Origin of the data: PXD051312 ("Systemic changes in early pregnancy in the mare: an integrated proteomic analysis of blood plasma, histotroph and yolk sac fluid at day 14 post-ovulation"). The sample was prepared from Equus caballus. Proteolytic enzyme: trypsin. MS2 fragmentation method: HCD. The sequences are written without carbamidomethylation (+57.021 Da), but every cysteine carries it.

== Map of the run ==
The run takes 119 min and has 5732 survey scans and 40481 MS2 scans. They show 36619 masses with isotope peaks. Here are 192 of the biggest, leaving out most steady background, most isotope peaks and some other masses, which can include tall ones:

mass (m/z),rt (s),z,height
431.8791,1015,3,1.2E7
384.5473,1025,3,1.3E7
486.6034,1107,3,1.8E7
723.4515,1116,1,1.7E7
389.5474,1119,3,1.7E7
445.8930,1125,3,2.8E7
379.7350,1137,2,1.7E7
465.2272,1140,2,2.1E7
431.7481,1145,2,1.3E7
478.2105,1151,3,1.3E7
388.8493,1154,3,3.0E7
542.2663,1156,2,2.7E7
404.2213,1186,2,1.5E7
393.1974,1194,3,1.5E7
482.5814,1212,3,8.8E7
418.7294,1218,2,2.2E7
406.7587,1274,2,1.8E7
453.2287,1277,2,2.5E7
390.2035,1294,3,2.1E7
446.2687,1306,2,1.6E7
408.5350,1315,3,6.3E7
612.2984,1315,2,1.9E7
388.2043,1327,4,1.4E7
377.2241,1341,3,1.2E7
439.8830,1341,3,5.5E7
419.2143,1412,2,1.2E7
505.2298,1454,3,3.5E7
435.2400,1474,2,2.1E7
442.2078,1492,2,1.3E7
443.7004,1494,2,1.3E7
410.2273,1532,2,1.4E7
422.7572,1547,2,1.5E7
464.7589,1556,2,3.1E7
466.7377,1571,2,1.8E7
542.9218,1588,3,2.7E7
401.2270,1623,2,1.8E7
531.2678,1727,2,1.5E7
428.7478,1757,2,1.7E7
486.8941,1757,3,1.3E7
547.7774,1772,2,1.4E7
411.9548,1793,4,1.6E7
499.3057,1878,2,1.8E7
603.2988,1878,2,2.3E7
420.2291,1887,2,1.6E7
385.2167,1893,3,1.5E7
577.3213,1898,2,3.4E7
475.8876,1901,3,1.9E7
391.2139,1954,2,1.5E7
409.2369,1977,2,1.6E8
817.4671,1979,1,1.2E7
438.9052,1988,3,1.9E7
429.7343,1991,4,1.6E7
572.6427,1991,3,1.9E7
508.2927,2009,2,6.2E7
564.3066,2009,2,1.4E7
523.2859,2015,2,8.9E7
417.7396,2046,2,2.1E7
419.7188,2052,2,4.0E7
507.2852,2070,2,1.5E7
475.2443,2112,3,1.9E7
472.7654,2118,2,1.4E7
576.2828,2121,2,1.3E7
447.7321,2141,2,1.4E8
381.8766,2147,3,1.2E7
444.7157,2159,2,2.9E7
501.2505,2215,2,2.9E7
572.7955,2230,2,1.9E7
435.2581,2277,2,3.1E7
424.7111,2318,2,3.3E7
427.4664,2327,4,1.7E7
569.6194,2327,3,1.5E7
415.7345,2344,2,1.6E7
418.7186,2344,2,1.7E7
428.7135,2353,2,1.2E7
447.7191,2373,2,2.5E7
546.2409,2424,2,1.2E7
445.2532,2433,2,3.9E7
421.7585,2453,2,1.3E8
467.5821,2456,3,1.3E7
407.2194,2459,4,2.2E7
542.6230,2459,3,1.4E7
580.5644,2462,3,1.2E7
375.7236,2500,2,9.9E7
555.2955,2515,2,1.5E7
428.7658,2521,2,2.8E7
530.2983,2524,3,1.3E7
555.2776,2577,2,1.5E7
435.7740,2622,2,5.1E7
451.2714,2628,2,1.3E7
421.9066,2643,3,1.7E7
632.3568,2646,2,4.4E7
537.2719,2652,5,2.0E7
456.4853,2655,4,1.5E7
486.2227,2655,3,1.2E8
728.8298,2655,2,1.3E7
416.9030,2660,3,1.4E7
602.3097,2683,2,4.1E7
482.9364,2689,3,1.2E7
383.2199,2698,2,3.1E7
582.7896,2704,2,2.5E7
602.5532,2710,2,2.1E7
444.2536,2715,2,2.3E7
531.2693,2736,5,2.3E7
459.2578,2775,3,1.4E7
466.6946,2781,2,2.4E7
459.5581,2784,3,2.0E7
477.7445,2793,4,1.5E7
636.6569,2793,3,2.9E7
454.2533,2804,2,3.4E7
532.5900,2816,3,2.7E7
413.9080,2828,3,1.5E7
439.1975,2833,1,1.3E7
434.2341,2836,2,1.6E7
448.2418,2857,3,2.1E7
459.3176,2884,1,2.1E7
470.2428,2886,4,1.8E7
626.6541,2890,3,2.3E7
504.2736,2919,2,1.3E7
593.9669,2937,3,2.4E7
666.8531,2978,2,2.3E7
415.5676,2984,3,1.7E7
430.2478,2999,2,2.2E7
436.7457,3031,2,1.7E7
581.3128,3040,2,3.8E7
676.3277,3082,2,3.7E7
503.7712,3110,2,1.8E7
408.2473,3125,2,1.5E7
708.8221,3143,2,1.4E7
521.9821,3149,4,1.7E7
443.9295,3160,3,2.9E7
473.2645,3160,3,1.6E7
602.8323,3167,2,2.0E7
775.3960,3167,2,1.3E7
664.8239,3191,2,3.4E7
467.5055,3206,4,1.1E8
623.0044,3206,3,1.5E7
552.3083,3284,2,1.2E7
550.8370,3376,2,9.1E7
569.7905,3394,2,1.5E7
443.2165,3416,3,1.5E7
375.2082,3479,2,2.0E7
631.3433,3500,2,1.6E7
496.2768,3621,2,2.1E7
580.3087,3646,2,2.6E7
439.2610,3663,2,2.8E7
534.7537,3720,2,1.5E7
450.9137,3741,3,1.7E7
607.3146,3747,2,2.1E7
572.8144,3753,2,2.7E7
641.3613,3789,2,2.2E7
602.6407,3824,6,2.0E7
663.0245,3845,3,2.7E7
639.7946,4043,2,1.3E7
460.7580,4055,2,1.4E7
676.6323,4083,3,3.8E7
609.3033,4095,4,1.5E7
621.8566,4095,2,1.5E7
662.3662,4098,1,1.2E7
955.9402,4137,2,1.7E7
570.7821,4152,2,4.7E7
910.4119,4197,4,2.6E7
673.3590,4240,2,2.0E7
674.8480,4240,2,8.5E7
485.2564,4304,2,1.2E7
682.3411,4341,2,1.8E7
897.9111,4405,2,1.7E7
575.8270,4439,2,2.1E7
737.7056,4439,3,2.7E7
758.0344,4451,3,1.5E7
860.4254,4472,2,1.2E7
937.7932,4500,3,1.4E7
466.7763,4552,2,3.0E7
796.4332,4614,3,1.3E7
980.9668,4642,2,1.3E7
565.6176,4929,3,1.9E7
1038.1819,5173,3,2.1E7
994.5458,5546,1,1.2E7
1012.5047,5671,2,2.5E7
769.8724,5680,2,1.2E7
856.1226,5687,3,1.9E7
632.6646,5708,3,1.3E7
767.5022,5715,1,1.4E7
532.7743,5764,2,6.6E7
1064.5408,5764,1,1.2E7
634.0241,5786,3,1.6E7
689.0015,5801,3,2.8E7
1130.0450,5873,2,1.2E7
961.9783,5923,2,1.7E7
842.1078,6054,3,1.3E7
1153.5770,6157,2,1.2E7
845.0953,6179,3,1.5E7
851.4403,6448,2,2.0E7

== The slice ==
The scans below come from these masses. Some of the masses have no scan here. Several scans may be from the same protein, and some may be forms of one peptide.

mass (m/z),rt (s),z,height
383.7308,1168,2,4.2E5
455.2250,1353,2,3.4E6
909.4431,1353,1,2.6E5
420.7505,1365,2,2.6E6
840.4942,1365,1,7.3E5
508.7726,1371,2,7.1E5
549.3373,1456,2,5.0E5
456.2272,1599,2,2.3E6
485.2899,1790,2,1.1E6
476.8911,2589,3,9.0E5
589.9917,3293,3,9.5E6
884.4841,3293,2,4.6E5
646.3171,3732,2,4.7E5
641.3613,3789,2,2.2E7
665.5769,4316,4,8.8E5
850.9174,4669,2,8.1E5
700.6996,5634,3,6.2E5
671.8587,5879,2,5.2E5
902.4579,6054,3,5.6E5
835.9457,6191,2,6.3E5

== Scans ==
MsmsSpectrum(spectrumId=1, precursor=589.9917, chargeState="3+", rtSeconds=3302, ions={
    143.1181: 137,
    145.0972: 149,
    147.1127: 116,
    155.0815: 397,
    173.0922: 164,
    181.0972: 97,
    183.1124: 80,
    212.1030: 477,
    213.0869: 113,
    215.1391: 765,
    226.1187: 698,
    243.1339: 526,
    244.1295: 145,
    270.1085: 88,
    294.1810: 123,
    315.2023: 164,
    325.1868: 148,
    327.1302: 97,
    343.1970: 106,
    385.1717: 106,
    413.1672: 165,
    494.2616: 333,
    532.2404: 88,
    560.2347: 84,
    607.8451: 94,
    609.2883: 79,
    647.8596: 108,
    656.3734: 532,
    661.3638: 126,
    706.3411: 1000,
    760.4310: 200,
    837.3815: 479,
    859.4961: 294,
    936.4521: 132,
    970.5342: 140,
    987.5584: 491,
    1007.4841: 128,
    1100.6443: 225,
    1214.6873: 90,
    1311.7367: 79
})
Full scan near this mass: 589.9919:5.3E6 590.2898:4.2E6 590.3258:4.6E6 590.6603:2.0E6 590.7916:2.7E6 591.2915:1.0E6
Candidate sequences:
1. LEVDPNIQVVRTQEK - 0.99
Annotated peaks: {"147.1127": "y1", "212.1030": "int PN", "213.0869": "int DP", "215.1391": "a2", "243.1339": "b2", "244.1295": "y4-H2O²⁺", "325.1868": "int PNI", "327.1302": "int DPN", "607.8451": "y10²⁺", "647.8596": "y11-NH3²⁺", "656.3734": "y11²⁺", "661.3638": "y5", "760.4310": "y6", "859.4961": "y7", "970.5342": "y8-NH3", "987.5584": "y8", "1100.6443": "y9", "1214.6873": "y10", "1311.7367": "y11"}

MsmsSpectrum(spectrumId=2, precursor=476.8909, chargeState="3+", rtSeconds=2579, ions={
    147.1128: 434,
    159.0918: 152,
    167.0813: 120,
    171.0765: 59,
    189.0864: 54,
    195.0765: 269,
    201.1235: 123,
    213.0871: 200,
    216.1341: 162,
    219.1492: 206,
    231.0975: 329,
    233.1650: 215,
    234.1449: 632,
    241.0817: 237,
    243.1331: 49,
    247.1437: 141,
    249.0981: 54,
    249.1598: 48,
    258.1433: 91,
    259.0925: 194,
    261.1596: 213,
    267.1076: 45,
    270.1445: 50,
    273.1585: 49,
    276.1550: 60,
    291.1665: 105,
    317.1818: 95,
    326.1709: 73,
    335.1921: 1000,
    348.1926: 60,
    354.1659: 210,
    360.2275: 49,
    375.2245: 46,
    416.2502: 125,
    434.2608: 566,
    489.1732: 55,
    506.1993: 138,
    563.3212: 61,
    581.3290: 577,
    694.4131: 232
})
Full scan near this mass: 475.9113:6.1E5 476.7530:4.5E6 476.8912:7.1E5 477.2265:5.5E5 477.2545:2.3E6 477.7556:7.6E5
Candidate sequences:
1. EQEHMVNWVEK - 0.90
Annotated peaks: {"147.1128": "y1", "159.0918": "imm. W", "241.0817": "b2-NH3", "258.1433": "y2-H2O", "276.1550": "y2", "375.2245": "y3", "506.1993": "b4-H2O"}
Likely interfering peptide: EELFVTSK, charge 2, m/z 476.75; its peaks: y2 234.1449, b2 259.0925, y3 335.1921, y4 434.2608, y5 581.3290, y6 694.4131

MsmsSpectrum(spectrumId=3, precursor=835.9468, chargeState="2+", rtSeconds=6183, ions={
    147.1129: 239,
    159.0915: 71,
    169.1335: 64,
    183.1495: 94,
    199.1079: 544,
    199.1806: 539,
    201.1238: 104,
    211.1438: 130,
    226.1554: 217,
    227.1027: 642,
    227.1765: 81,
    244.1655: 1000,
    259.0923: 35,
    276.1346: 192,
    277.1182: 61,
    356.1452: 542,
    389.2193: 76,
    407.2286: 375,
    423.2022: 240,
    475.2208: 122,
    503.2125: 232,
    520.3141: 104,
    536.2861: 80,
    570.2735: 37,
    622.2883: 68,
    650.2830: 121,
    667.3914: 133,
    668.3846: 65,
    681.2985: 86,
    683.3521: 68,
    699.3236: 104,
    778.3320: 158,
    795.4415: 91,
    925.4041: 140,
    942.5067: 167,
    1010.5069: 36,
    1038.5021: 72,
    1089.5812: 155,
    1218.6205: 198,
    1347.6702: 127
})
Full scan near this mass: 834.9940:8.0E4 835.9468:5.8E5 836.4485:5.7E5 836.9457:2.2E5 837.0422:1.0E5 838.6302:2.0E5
Candidate sequences:
1. LIPEEFFQFLYPK - 0.99
Annotated peaks: {"147.1129": "y1", "183.1495": "int IP-CO", "199.1079": "int PE-CO", "199.1806": "a2", "211.1438": "int IP", "226.1554": "y2-H2O", "227.1027": "int PE", "227.1765": "b2", "244.1655": "y2", "259.0923": "int EE", "276.1346": "int FQ", "277.1182": "int EF", "356.1452": "int PEE", "389.2193": "y3-H2O", "407.2286": "y3", "423.2022": "int FFQ", "503.2125": "int PEEF", "520.3141": "y4", "536.2861": "int FQFL", "570.2735": "int FFQF", "650.2830": "int PEEFF", "667.3914": "y5", "795.4415": "y6", "942.5067": "y7", "1089.5812": "y8", "1218.6205": "y9", "1347.6702": "y10"}

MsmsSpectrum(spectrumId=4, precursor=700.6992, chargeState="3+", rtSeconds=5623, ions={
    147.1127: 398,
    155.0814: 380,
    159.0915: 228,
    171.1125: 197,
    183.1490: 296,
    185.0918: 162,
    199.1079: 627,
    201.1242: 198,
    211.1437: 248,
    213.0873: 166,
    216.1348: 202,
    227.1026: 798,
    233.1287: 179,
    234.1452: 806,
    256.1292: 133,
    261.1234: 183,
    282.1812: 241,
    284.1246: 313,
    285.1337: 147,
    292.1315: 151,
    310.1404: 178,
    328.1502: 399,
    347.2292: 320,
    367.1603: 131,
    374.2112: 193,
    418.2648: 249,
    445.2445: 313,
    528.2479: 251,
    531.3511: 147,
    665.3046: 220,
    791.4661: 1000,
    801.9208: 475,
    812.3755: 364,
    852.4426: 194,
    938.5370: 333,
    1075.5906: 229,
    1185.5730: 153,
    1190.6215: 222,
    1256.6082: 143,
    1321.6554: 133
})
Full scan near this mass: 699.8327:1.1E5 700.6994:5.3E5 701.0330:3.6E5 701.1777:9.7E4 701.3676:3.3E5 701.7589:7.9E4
Candidate sequences:
1. LGPETPLAMDHFPYLALSK - 0.99
Annotated peaks: {"147.1127": "y1", "155.0814": "int GP", "171.1125": "b2", "183.1490": "int PL-CO", "199.1079": "int TP", "201.1242": "y4-NH3²⁺", "211.1437": "int PL", "216.1348": "y2-H2O", "227.1026": "int PE", "233.1287": "int PY-CO", "234.1452": "y2", "261.1234": "int PY", "282.1812": "int PLA", "284.1246": "int GPE", "285.1337": "int HF", "310.1404": "int PET-H2O", "328.1502": "int PET", "347.2292": "y3", "418.2648": "y4", "445.2445": "int PYLA", "528.2479": "int PLAMD", "531.3511": "y5", "665.3046": "int PLAMDH", "791.4661": "y7", "801.9208": "y14²⁺", "852.4426": "y15²⁺", "938.5370": "y8", "1075.5906": "y9", "1190.6215": "y10", "1321.6554": "y11"}

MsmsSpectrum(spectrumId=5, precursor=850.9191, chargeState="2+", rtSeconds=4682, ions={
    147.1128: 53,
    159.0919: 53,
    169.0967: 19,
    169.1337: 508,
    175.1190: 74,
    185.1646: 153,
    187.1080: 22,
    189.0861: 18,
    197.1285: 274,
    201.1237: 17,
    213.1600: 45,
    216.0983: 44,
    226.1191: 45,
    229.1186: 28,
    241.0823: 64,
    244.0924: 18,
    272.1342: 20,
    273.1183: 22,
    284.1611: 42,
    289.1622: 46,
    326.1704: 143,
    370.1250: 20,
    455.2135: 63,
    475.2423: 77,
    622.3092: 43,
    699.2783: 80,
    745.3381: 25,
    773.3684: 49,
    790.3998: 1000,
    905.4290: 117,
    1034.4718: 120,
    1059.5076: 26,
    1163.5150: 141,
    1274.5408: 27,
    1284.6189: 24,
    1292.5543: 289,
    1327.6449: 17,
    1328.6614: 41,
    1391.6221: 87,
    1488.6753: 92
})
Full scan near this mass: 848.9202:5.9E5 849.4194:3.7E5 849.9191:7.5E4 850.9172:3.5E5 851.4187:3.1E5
Candidate sequences:
1. VIPVEEEDPAFWNR - 0.99
Annotated peaks: {"159.0919": "imm. W", "169.0967": "int PA", "169.1337": "int PV-CO", "175.1190": "y1", "185.1646": "a2", "197.1285": "int PV", "201.1237": "int VE-CO", "213.1600": "b2", "229.1186": "int VE", "272.1342": "y2-NH3", "289.1622": "y2", "326.1704": "int PVE", "455.2135": "int PVEE", "475.2423": "y3", "622.3092": "y4", "773.3684": "y6-NH3", "790.3998": "y6", "905.4290": "y7", "1034.4718": "y8", "1163.5150": "y9", "1274.5408": "y10-H2O", "1292.5543": "y10", "1391.6221": "y11", "1488.6753": "y12"}

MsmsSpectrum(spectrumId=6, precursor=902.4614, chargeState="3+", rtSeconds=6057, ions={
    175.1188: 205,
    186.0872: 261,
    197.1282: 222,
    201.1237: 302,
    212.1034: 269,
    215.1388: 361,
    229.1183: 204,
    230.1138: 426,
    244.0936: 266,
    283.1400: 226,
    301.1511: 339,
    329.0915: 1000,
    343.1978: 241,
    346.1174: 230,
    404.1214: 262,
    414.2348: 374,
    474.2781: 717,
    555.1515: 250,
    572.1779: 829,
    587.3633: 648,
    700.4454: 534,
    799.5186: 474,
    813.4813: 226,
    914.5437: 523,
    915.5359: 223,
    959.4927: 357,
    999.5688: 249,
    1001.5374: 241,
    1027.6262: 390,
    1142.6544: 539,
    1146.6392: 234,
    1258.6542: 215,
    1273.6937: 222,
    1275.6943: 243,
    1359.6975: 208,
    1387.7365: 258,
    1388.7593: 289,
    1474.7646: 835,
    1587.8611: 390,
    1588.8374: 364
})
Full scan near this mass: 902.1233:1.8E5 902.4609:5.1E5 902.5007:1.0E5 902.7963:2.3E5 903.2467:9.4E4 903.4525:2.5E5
Candidate sequences:
1. EGCQDIATQLISNMDIDVILGGGRK selected as M+2 - 0.80
2. EGCQDIATQ(deam)LISNMDIDVILGGGRK selected as M+1 - 0.10
The 1 Da shift has two readings: isotope or deamidation.
Annotated peaks, assuming the first: {"201.1237": "int IS", "212.1034": "int TQ-H2O", "229.1183": "int DI", "230.1138": "int TQ", "244.0936": "int QD", "283.1400": "int ATQ-H2O", "301.1511": "int ATQ", "329.0915": "b3-H2O", "343.1978": "int TQL", "346.1174": "int GCQ", "404.1214": "int CQD", "414.2348": "int IATQ", "474.2781": "y5", "572.1779": "b5-H2O", "587.3633": "y6", "700.4454": "y7", "799.5186": "y8", "914.5437": "y9", "1027.6262": "y10", "1142.6544": "y11", "1273.6937": "y12", "1387.7365": "y13", "1474.7646": "y14", "1587.8611": "y15"}

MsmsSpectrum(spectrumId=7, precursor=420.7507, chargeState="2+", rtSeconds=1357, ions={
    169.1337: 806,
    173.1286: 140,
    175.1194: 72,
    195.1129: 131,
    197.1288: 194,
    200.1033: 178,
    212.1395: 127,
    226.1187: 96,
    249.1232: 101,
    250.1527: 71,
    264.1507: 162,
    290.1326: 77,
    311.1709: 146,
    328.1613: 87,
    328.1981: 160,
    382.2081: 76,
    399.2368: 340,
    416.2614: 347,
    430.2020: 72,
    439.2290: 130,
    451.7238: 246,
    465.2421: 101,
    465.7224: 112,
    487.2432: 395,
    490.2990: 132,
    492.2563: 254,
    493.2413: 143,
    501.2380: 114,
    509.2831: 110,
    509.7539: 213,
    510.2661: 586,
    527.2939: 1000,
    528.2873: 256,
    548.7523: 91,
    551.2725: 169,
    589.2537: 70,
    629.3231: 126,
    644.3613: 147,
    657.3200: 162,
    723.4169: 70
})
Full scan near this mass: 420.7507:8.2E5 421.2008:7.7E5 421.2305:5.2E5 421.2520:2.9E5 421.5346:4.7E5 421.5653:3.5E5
Candidate sequences:
1. KAQAQPVV - 0.95
Annotated peaks: {"264.1507": "b5²⁺", "311.1709": "b3-NH3", "328.1613": "int QAQ", "328.1981": "b3", "382.2081": "b4-NH3", "399.2368": "b4", "509.2831": "b5-H2O", "510.2661": "b5-NH3", "527.2939": "b5", "723.4169": "b7"}

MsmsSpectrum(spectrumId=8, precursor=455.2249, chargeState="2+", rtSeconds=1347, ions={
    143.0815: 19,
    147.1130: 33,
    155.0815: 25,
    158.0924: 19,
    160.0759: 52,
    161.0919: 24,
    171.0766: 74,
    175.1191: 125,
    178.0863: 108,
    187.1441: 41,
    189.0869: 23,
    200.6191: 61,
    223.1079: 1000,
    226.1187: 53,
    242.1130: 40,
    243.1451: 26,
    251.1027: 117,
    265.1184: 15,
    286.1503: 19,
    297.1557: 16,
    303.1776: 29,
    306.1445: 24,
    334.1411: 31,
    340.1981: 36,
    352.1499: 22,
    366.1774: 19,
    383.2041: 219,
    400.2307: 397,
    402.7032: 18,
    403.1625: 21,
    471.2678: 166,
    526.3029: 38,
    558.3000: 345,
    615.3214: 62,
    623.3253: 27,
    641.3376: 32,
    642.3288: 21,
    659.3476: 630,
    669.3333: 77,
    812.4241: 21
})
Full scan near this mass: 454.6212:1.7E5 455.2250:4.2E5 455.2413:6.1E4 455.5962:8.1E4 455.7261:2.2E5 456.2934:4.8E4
Candidate sequences:
1. SYTSAPGAR - 0.99
Annotated peaks: {"155.0815": "int PG", "158.0924": "y1-NH3", "161.0919": "int TS-CO", "171.0766": "int TS-H2O", "175.1191": "y1", "189.0869": "int TS", "200.6191": "y4²⁺", "223.1079": "a2", "226.1187": "int APG", "251.1027": "b2", "265.1184": "int YT", "286.1503": "y3-NH3", "297.1557": "int APGA", "303.1776": "y3", "334.1411": "b3-H2O", "352.1499": "b3", "383.2041": "y4-NH3", "400.2307": "y4", "402.7032": "y8-H2O²⁺", "471.2678": "y5", "558.3000": "y6", "641.3376": "y7-H2O", "659.3476": "y7"}

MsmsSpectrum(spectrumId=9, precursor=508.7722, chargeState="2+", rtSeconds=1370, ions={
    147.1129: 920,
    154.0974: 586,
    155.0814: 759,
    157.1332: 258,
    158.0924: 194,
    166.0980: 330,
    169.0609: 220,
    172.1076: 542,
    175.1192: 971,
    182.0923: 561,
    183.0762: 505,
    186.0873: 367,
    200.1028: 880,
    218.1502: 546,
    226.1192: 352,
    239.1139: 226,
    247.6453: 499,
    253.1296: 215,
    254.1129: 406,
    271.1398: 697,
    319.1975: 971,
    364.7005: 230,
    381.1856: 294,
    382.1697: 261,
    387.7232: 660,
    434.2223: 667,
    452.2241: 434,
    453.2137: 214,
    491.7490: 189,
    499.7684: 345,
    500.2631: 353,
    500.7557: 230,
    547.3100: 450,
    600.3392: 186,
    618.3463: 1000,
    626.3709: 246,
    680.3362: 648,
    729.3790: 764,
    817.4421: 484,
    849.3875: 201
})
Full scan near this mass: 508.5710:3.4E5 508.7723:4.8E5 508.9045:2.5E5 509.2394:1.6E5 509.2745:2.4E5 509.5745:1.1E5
Candidate sequences:
1. QAAQALDTAK - 0.99
Annotated peaks: {"147.1129": "y1", "172.1076": "a2", "182.0923": "b2-H2O", "183.0762": "b2-NH3", "200.1028": "b2", "218.1502": "y2", "253.1296": "b3-H2O", "254.1129": "b3-NH3", "271.1398": "b3", "319.1975": "y3", "364.7005": "y7-H2O²⁺", "381.1856": "b4-H2O", "382.1697": "b4-NH3", "434.2223": "y4", "452.2241": "b5-H2O", "453.2137": "b5-NH3", "499.7684": "precursor-H2O²⁺", "500.2631": "precursor-NH3²⁺", "547.3100": "y5", "600.3392": "y6-H2O", "618.3463": "y6", "680.3362": "b7-H2O", "729.3790": "y7-NH3", "817.4421": "y8"}

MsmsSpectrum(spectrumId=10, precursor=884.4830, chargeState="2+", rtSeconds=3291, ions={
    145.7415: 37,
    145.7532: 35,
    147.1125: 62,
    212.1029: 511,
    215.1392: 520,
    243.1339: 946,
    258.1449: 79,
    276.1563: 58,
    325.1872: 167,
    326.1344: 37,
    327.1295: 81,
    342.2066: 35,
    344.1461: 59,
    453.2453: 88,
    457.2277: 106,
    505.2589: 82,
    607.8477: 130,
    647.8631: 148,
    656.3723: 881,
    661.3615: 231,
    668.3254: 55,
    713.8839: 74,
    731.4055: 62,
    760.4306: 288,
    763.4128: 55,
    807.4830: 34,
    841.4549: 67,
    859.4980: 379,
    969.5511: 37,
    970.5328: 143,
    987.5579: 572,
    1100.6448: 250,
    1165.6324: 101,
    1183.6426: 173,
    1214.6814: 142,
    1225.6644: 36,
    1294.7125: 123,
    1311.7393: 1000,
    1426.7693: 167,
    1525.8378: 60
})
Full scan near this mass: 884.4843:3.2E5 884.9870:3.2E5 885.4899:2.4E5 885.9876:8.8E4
Same neutral mass as scan 1, in a different charge state and at about the same time. Shared peaks include scan 1's y6, y7, y8, y9, y10, y10²⁺, y11 and y11²⁺.
Candidate sequences:
1. LEVDPNIQVVRTQEK - 0.99
Annotated peaks: {"147.1125": "y1", "212.1029": "int PN", "215.1392": "a2", "243.1339": "b2", "258.1449": "y2-H2O", "276.1563": "y2", "325.1872": "int PNI", "326.1344": "int EVD-H2O", "327.1295": "int DPN", "342.2066": "b3", "344.1461": "int EVD", "453.2453": "int PNIQ", "457.2277": "b4", "505.2589": "y4", "607.8477": "y10²⁺", "647.8631": "y11-NH3²⁺", "656.3723": "y11²⁺", "661.3615": "y5", "668.3254": "b6", "713.8839": "y12²⁺", "760.4306": "y6", "763.4128": "y13²⁺", "859.4980": "y7", "969.5511": "y8-H2O", "970.5328": "y8-NH3", "987.5579": "y8", "1100.6448": "y9", "1214.6814": "y10", "1294.7125": "y11-NH3", "1311.7393": "y11", "1426.7693": "y12", "1525.8378": "y13"}

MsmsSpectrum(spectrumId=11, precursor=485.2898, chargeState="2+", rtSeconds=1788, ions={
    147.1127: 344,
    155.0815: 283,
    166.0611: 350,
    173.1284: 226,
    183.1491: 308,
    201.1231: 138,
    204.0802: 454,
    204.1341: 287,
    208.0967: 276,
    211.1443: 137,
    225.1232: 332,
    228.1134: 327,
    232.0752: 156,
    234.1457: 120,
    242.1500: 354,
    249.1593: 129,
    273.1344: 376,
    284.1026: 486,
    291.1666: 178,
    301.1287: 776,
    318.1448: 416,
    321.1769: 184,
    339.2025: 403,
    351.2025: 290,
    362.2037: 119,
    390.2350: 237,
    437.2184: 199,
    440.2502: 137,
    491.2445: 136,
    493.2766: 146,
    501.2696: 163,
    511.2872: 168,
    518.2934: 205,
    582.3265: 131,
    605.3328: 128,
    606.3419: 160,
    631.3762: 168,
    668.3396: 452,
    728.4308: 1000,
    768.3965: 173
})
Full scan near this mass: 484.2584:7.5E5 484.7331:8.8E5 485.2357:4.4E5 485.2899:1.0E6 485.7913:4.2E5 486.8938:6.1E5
Candidate sequences:
1. LQPIQTAAK - 0.99
Annotated peaks: {"147.1127": "y1", "201.1231": "y2-NH3", "225.1232": "b2-NH3", "242.1500": "b2", "339.2025": "b3", "390.2350": "y4", "440.2502": "int PIQT", "501.2696": "y5-NH3", "511.2872": "int PIQTA", "518.2934": "y5", "582.3265": "int PIQTAA", "631.3762": "y6", "728.4308": "y7"}

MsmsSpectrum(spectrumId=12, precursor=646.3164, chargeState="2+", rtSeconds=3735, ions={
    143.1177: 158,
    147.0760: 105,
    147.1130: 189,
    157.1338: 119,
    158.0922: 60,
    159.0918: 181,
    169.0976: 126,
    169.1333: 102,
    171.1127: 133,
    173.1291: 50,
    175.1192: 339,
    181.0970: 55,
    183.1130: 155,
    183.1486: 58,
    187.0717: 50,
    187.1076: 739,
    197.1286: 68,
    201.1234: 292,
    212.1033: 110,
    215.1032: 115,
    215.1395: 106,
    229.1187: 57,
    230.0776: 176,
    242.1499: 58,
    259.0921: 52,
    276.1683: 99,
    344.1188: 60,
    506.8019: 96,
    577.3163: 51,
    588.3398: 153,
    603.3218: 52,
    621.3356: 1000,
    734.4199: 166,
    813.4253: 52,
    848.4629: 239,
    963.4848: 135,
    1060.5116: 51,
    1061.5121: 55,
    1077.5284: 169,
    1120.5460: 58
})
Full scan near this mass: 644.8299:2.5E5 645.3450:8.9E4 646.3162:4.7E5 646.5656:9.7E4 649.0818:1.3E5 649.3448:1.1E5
Candidate sequences:
1. DVNDNLPTFTR - 0.99
Annotated peaks: {"158.0922": "y1-NH3", "175.1192": "y1", "187.1076": "a2", "215.1032": "b2", "230.0776": "int ND", "276.1683": "y2", "344.1188": "int NDN", "603.3218": "y5-H2O", "621.3356": "y5", "734.4199": "y6", "848.4629": "y7", "963.4848": "y8", "1060.5116": "y9-NH3", "1061.5121": "y9-NH3 iso1", "1077.5284": "y9"}

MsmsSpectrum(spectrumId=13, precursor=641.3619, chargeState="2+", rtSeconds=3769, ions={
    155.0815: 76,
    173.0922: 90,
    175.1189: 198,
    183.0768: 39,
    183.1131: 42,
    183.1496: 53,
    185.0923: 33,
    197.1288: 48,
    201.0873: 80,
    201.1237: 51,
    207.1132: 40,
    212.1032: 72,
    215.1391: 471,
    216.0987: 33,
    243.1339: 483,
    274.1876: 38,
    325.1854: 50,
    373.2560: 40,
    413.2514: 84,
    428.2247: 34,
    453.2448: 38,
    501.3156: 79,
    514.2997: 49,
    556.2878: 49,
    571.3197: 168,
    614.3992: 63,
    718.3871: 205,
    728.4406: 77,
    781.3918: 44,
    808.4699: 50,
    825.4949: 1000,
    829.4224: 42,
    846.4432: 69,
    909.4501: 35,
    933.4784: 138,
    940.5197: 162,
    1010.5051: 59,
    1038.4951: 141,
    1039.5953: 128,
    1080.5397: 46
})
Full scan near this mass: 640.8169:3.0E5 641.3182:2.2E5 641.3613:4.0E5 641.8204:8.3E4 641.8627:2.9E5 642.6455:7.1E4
Compared with scan 10, this peptide measures about 486.24 Da lighter. Shared peaks include scan 10's b2. Moved by the same mass: scan 10's y5 to 175.1189 (y1 here), y6 to 274.1876 (y2 here), y7 to 373.2560 (y3 here), y8 to 501.3156 (y4 here), y9 to 614.3992 (y5 here).
Candidate sequences:
1. LEVDPNIQVVR - 0.99
Annotated peaks: {"175.1189": "y1", "212.1032": "int PN", "215.1391": "a2", "243.1339": "b2", "274.1876": "y2", "325.1854": "int PNI", "373.2560": "y3", "413.2514": "y7²⁺", "453.2448": "int PNIQ", "501.3156": "y4", "614.3992": "y5", "728.4406": "y6", "808.4699": "y7-NH3", "825.4949": "y7", "940.5197": "y8", "1039.5953": "y9"}

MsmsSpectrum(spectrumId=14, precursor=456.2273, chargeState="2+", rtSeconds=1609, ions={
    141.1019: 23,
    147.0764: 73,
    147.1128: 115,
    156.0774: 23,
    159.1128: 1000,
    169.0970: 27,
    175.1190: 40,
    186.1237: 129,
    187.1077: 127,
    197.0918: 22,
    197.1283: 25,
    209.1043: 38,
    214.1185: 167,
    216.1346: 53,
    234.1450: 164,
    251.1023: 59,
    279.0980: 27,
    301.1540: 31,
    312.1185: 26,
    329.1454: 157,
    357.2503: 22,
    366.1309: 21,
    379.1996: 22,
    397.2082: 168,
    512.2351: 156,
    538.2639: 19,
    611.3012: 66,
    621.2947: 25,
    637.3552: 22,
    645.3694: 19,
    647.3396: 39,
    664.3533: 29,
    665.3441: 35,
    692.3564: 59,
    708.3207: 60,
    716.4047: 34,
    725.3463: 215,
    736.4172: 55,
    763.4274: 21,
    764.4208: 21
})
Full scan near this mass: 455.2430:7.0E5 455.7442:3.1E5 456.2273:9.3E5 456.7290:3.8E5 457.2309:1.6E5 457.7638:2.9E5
Candidate sequences:
1. SVNVDYSK - 0.99
Annotated peaks: {"147.1128": "y1", "159.1128": "a2", "169.0970": "b2-H2O", "186.1237": "int VN-CO", "187.1077": "b2", "214.1185": "int VN", "216.1346": "y2-H2O", "234.1450": "y2", "251.1023": "int YS", "279.0980": "int DY", "301.1540": "b3", "329.1454": "int NVD", "366.1309": "int DYS", "379.1996": "y3-H2O", "397.2082": "y3", "512.2351": "y4", "611.3012": "y5", "708.3207": "y6-NH3", "725.3463": "y6"}

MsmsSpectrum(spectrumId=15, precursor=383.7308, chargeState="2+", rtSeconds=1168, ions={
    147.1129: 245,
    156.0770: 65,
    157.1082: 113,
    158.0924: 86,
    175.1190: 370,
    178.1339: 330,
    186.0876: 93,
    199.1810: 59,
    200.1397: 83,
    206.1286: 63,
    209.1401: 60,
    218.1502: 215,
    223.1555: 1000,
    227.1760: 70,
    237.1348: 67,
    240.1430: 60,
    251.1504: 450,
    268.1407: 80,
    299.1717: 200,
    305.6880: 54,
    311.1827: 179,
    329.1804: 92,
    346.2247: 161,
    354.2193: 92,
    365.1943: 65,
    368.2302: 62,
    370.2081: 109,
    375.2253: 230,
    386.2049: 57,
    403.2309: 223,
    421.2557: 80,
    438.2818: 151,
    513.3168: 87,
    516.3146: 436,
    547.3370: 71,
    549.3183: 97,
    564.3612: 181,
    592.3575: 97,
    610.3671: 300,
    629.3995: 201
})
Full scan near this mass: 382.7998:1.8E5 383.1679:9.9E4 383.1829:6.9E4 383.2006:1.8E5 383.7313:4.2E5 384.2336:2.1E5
Candidate sequences:
1. HILGQAK - 0.99
Annotated peaks: {"147.1129": "y1", "158.0924": "int GQ-CO", "186.0876": "int GQ", "199.1810": "int IL-CO", "200.1397": "y2-H2O", "218.1502": "y2", "223.1555": "a2", "227.1760": "int IL", "251.1504": "b2", "299.1717": "int LGQ", "329.1804": "y3-NH3", "346.2247": "b3-H2O", "370.2081": "int LGQA", "386.2049": "y4-NH3", "403.2309": "y4", "421.2557": "b4", "516.3146": "y5", "549.3183": "b5", "629.3995": "y6"}

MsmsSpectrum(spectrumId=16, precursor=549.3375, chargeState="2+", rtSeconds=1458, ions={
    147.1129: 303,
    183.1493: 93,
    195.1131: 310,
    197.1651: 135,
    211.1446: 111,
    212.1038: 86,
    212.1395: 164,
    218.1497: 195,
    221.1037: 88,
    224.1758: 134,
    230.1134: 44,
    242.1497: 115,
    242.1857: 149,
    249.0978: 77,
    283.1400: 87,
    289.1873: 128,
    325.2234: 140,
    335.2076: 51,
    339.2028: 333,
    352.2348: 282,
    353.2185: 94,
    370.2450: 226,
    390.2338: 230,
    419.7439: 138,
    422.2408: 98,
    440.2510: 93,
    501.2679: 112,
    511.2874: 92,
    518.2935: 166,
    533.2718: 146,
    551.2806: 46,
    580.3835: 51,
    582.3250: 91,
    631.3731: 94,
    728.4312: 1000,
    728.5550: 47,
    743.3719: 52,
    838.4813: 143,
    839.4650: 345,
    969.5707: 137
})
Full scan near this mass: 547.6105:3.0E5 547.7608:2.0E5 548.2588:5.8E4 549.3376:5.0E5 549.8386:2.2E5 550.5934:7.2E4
Against scan 11, this peptide measures about 128.10 Da heavier. Shared peaks include scan 11's y1, y4, y5, y6 and y7. Shifted by that mass: that scan's b2 to 370.2450 (b3 here).
Candidate sequences:
1. KLQPIQTAAK - 0.99
Annotated peaks: {"147.1129": "y1", "183.1493": "int PI-CO", "211.1446": "int PI", "212.1038": "int QT-H2O", "218.1497": "y2", "224.1758": "b2-H2O", "230.1134": "int QT", "242.1497": "int LQ", "242.1857": "b2", "289.1873": "y3", "339.2028": "int LQP", "352.2348": "b3-H2O", "353.2185": "b3-NH3", "370.2450": "b3", "390.2338": "y4", "419.7439": "y8-H2O²⁺", "440.2510": "int PIQT", "501.2679": "y5-NH3", "511.2874": "int PIQTA", "518.2935": "y5", "580.3835": "b5", "582.3250": "int PIQTAA", "631.3731": "y6", "728.4312": "y7", "838.4813": "y8-H2O", "839.4650": "y8-NH3", "969.5707": "y9"}

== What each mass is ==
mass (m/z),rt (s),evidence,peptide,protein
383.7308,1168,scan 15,HILGQAK,NDUFA4
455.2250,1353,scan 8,SYTSAPGAR,KRT8 (or a close relative)
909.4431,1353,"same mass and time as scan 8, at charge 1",SYTSAPGAR,KRT8 (or a close relative)
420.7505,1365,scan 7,KAQAQPVV,ATP5PB
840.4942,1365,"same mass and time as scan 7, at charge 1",KAQAQPVV,ATP5PB
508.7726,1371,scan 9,QAAQALDTAK,Alkaline phosphatase (F6V551)
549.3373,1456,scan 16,KLQPIQTAAK,Alkaline phosphatase (F6V551)
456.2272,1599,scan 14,SVNVDYSK,NDUFA4
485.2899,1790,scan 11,LQPIQTAAK,Alkaline phosphatase (F6V551)
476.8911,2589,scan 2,EQEHMVNWVEK,ATP5PB
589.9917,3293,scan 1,LEVDPNIQVVRTQEK,KRT8 (or a close relative)
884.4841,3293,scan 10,LEVDPNIQVVRTQEK,KRT8 (or a close relative)
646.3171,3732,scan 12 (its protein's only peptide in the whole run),DVNDNLPTFTR,DSC2 (rests on one peptide)
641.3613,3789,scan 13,LEVDPNIQVVR,KRT8 (or a close relative)
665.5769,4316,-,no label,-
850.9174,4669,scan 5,VIPVEEEDPAFWNR,Alkaline phosphatase (F6V551)
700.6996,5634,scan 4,LGPETPLAMDHFPYLALSK,Alkaline phosphatase (F6V551)
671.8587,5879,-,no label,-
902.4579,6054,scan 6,EGCQDIATQLISNMDIDVILGGGRK selected as M+2 (uncertain),Alkaline phosphatase (F6V551)
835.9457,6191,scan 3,LIPEEFFQFLYPK,ATP5PB

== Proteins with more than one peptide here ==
- Scans 1, 8, 10 and 13: 3 peptides of Keratin, type II cytoskeletal 8 (KRT8, F6WKL7). These scans cover residues 22-30 and 84-98 of its 492 residues.
- Scans 2, 3 and 7: 3 peptides of ATP synthase subunit b (ATP5PB, A0A9L0TAR1). These scans cover residues 89-101, 242-252 and 280-287 of its 287 residues.
- Scans 4, 5, 6, 9, 11 and 16: 6 peptides of Alkaline phosphatase (F6V551). These scans cover residues 77-110, 139-157 and 257-281 of its 596 residues.
- Scans 14 and 15: 2 peptides of Cytochrome c oxidase subunit NDUFA4 (NDUFA4, F6ZIP2). These scans cover residues 4-10 and 67-74 of its 82 residues.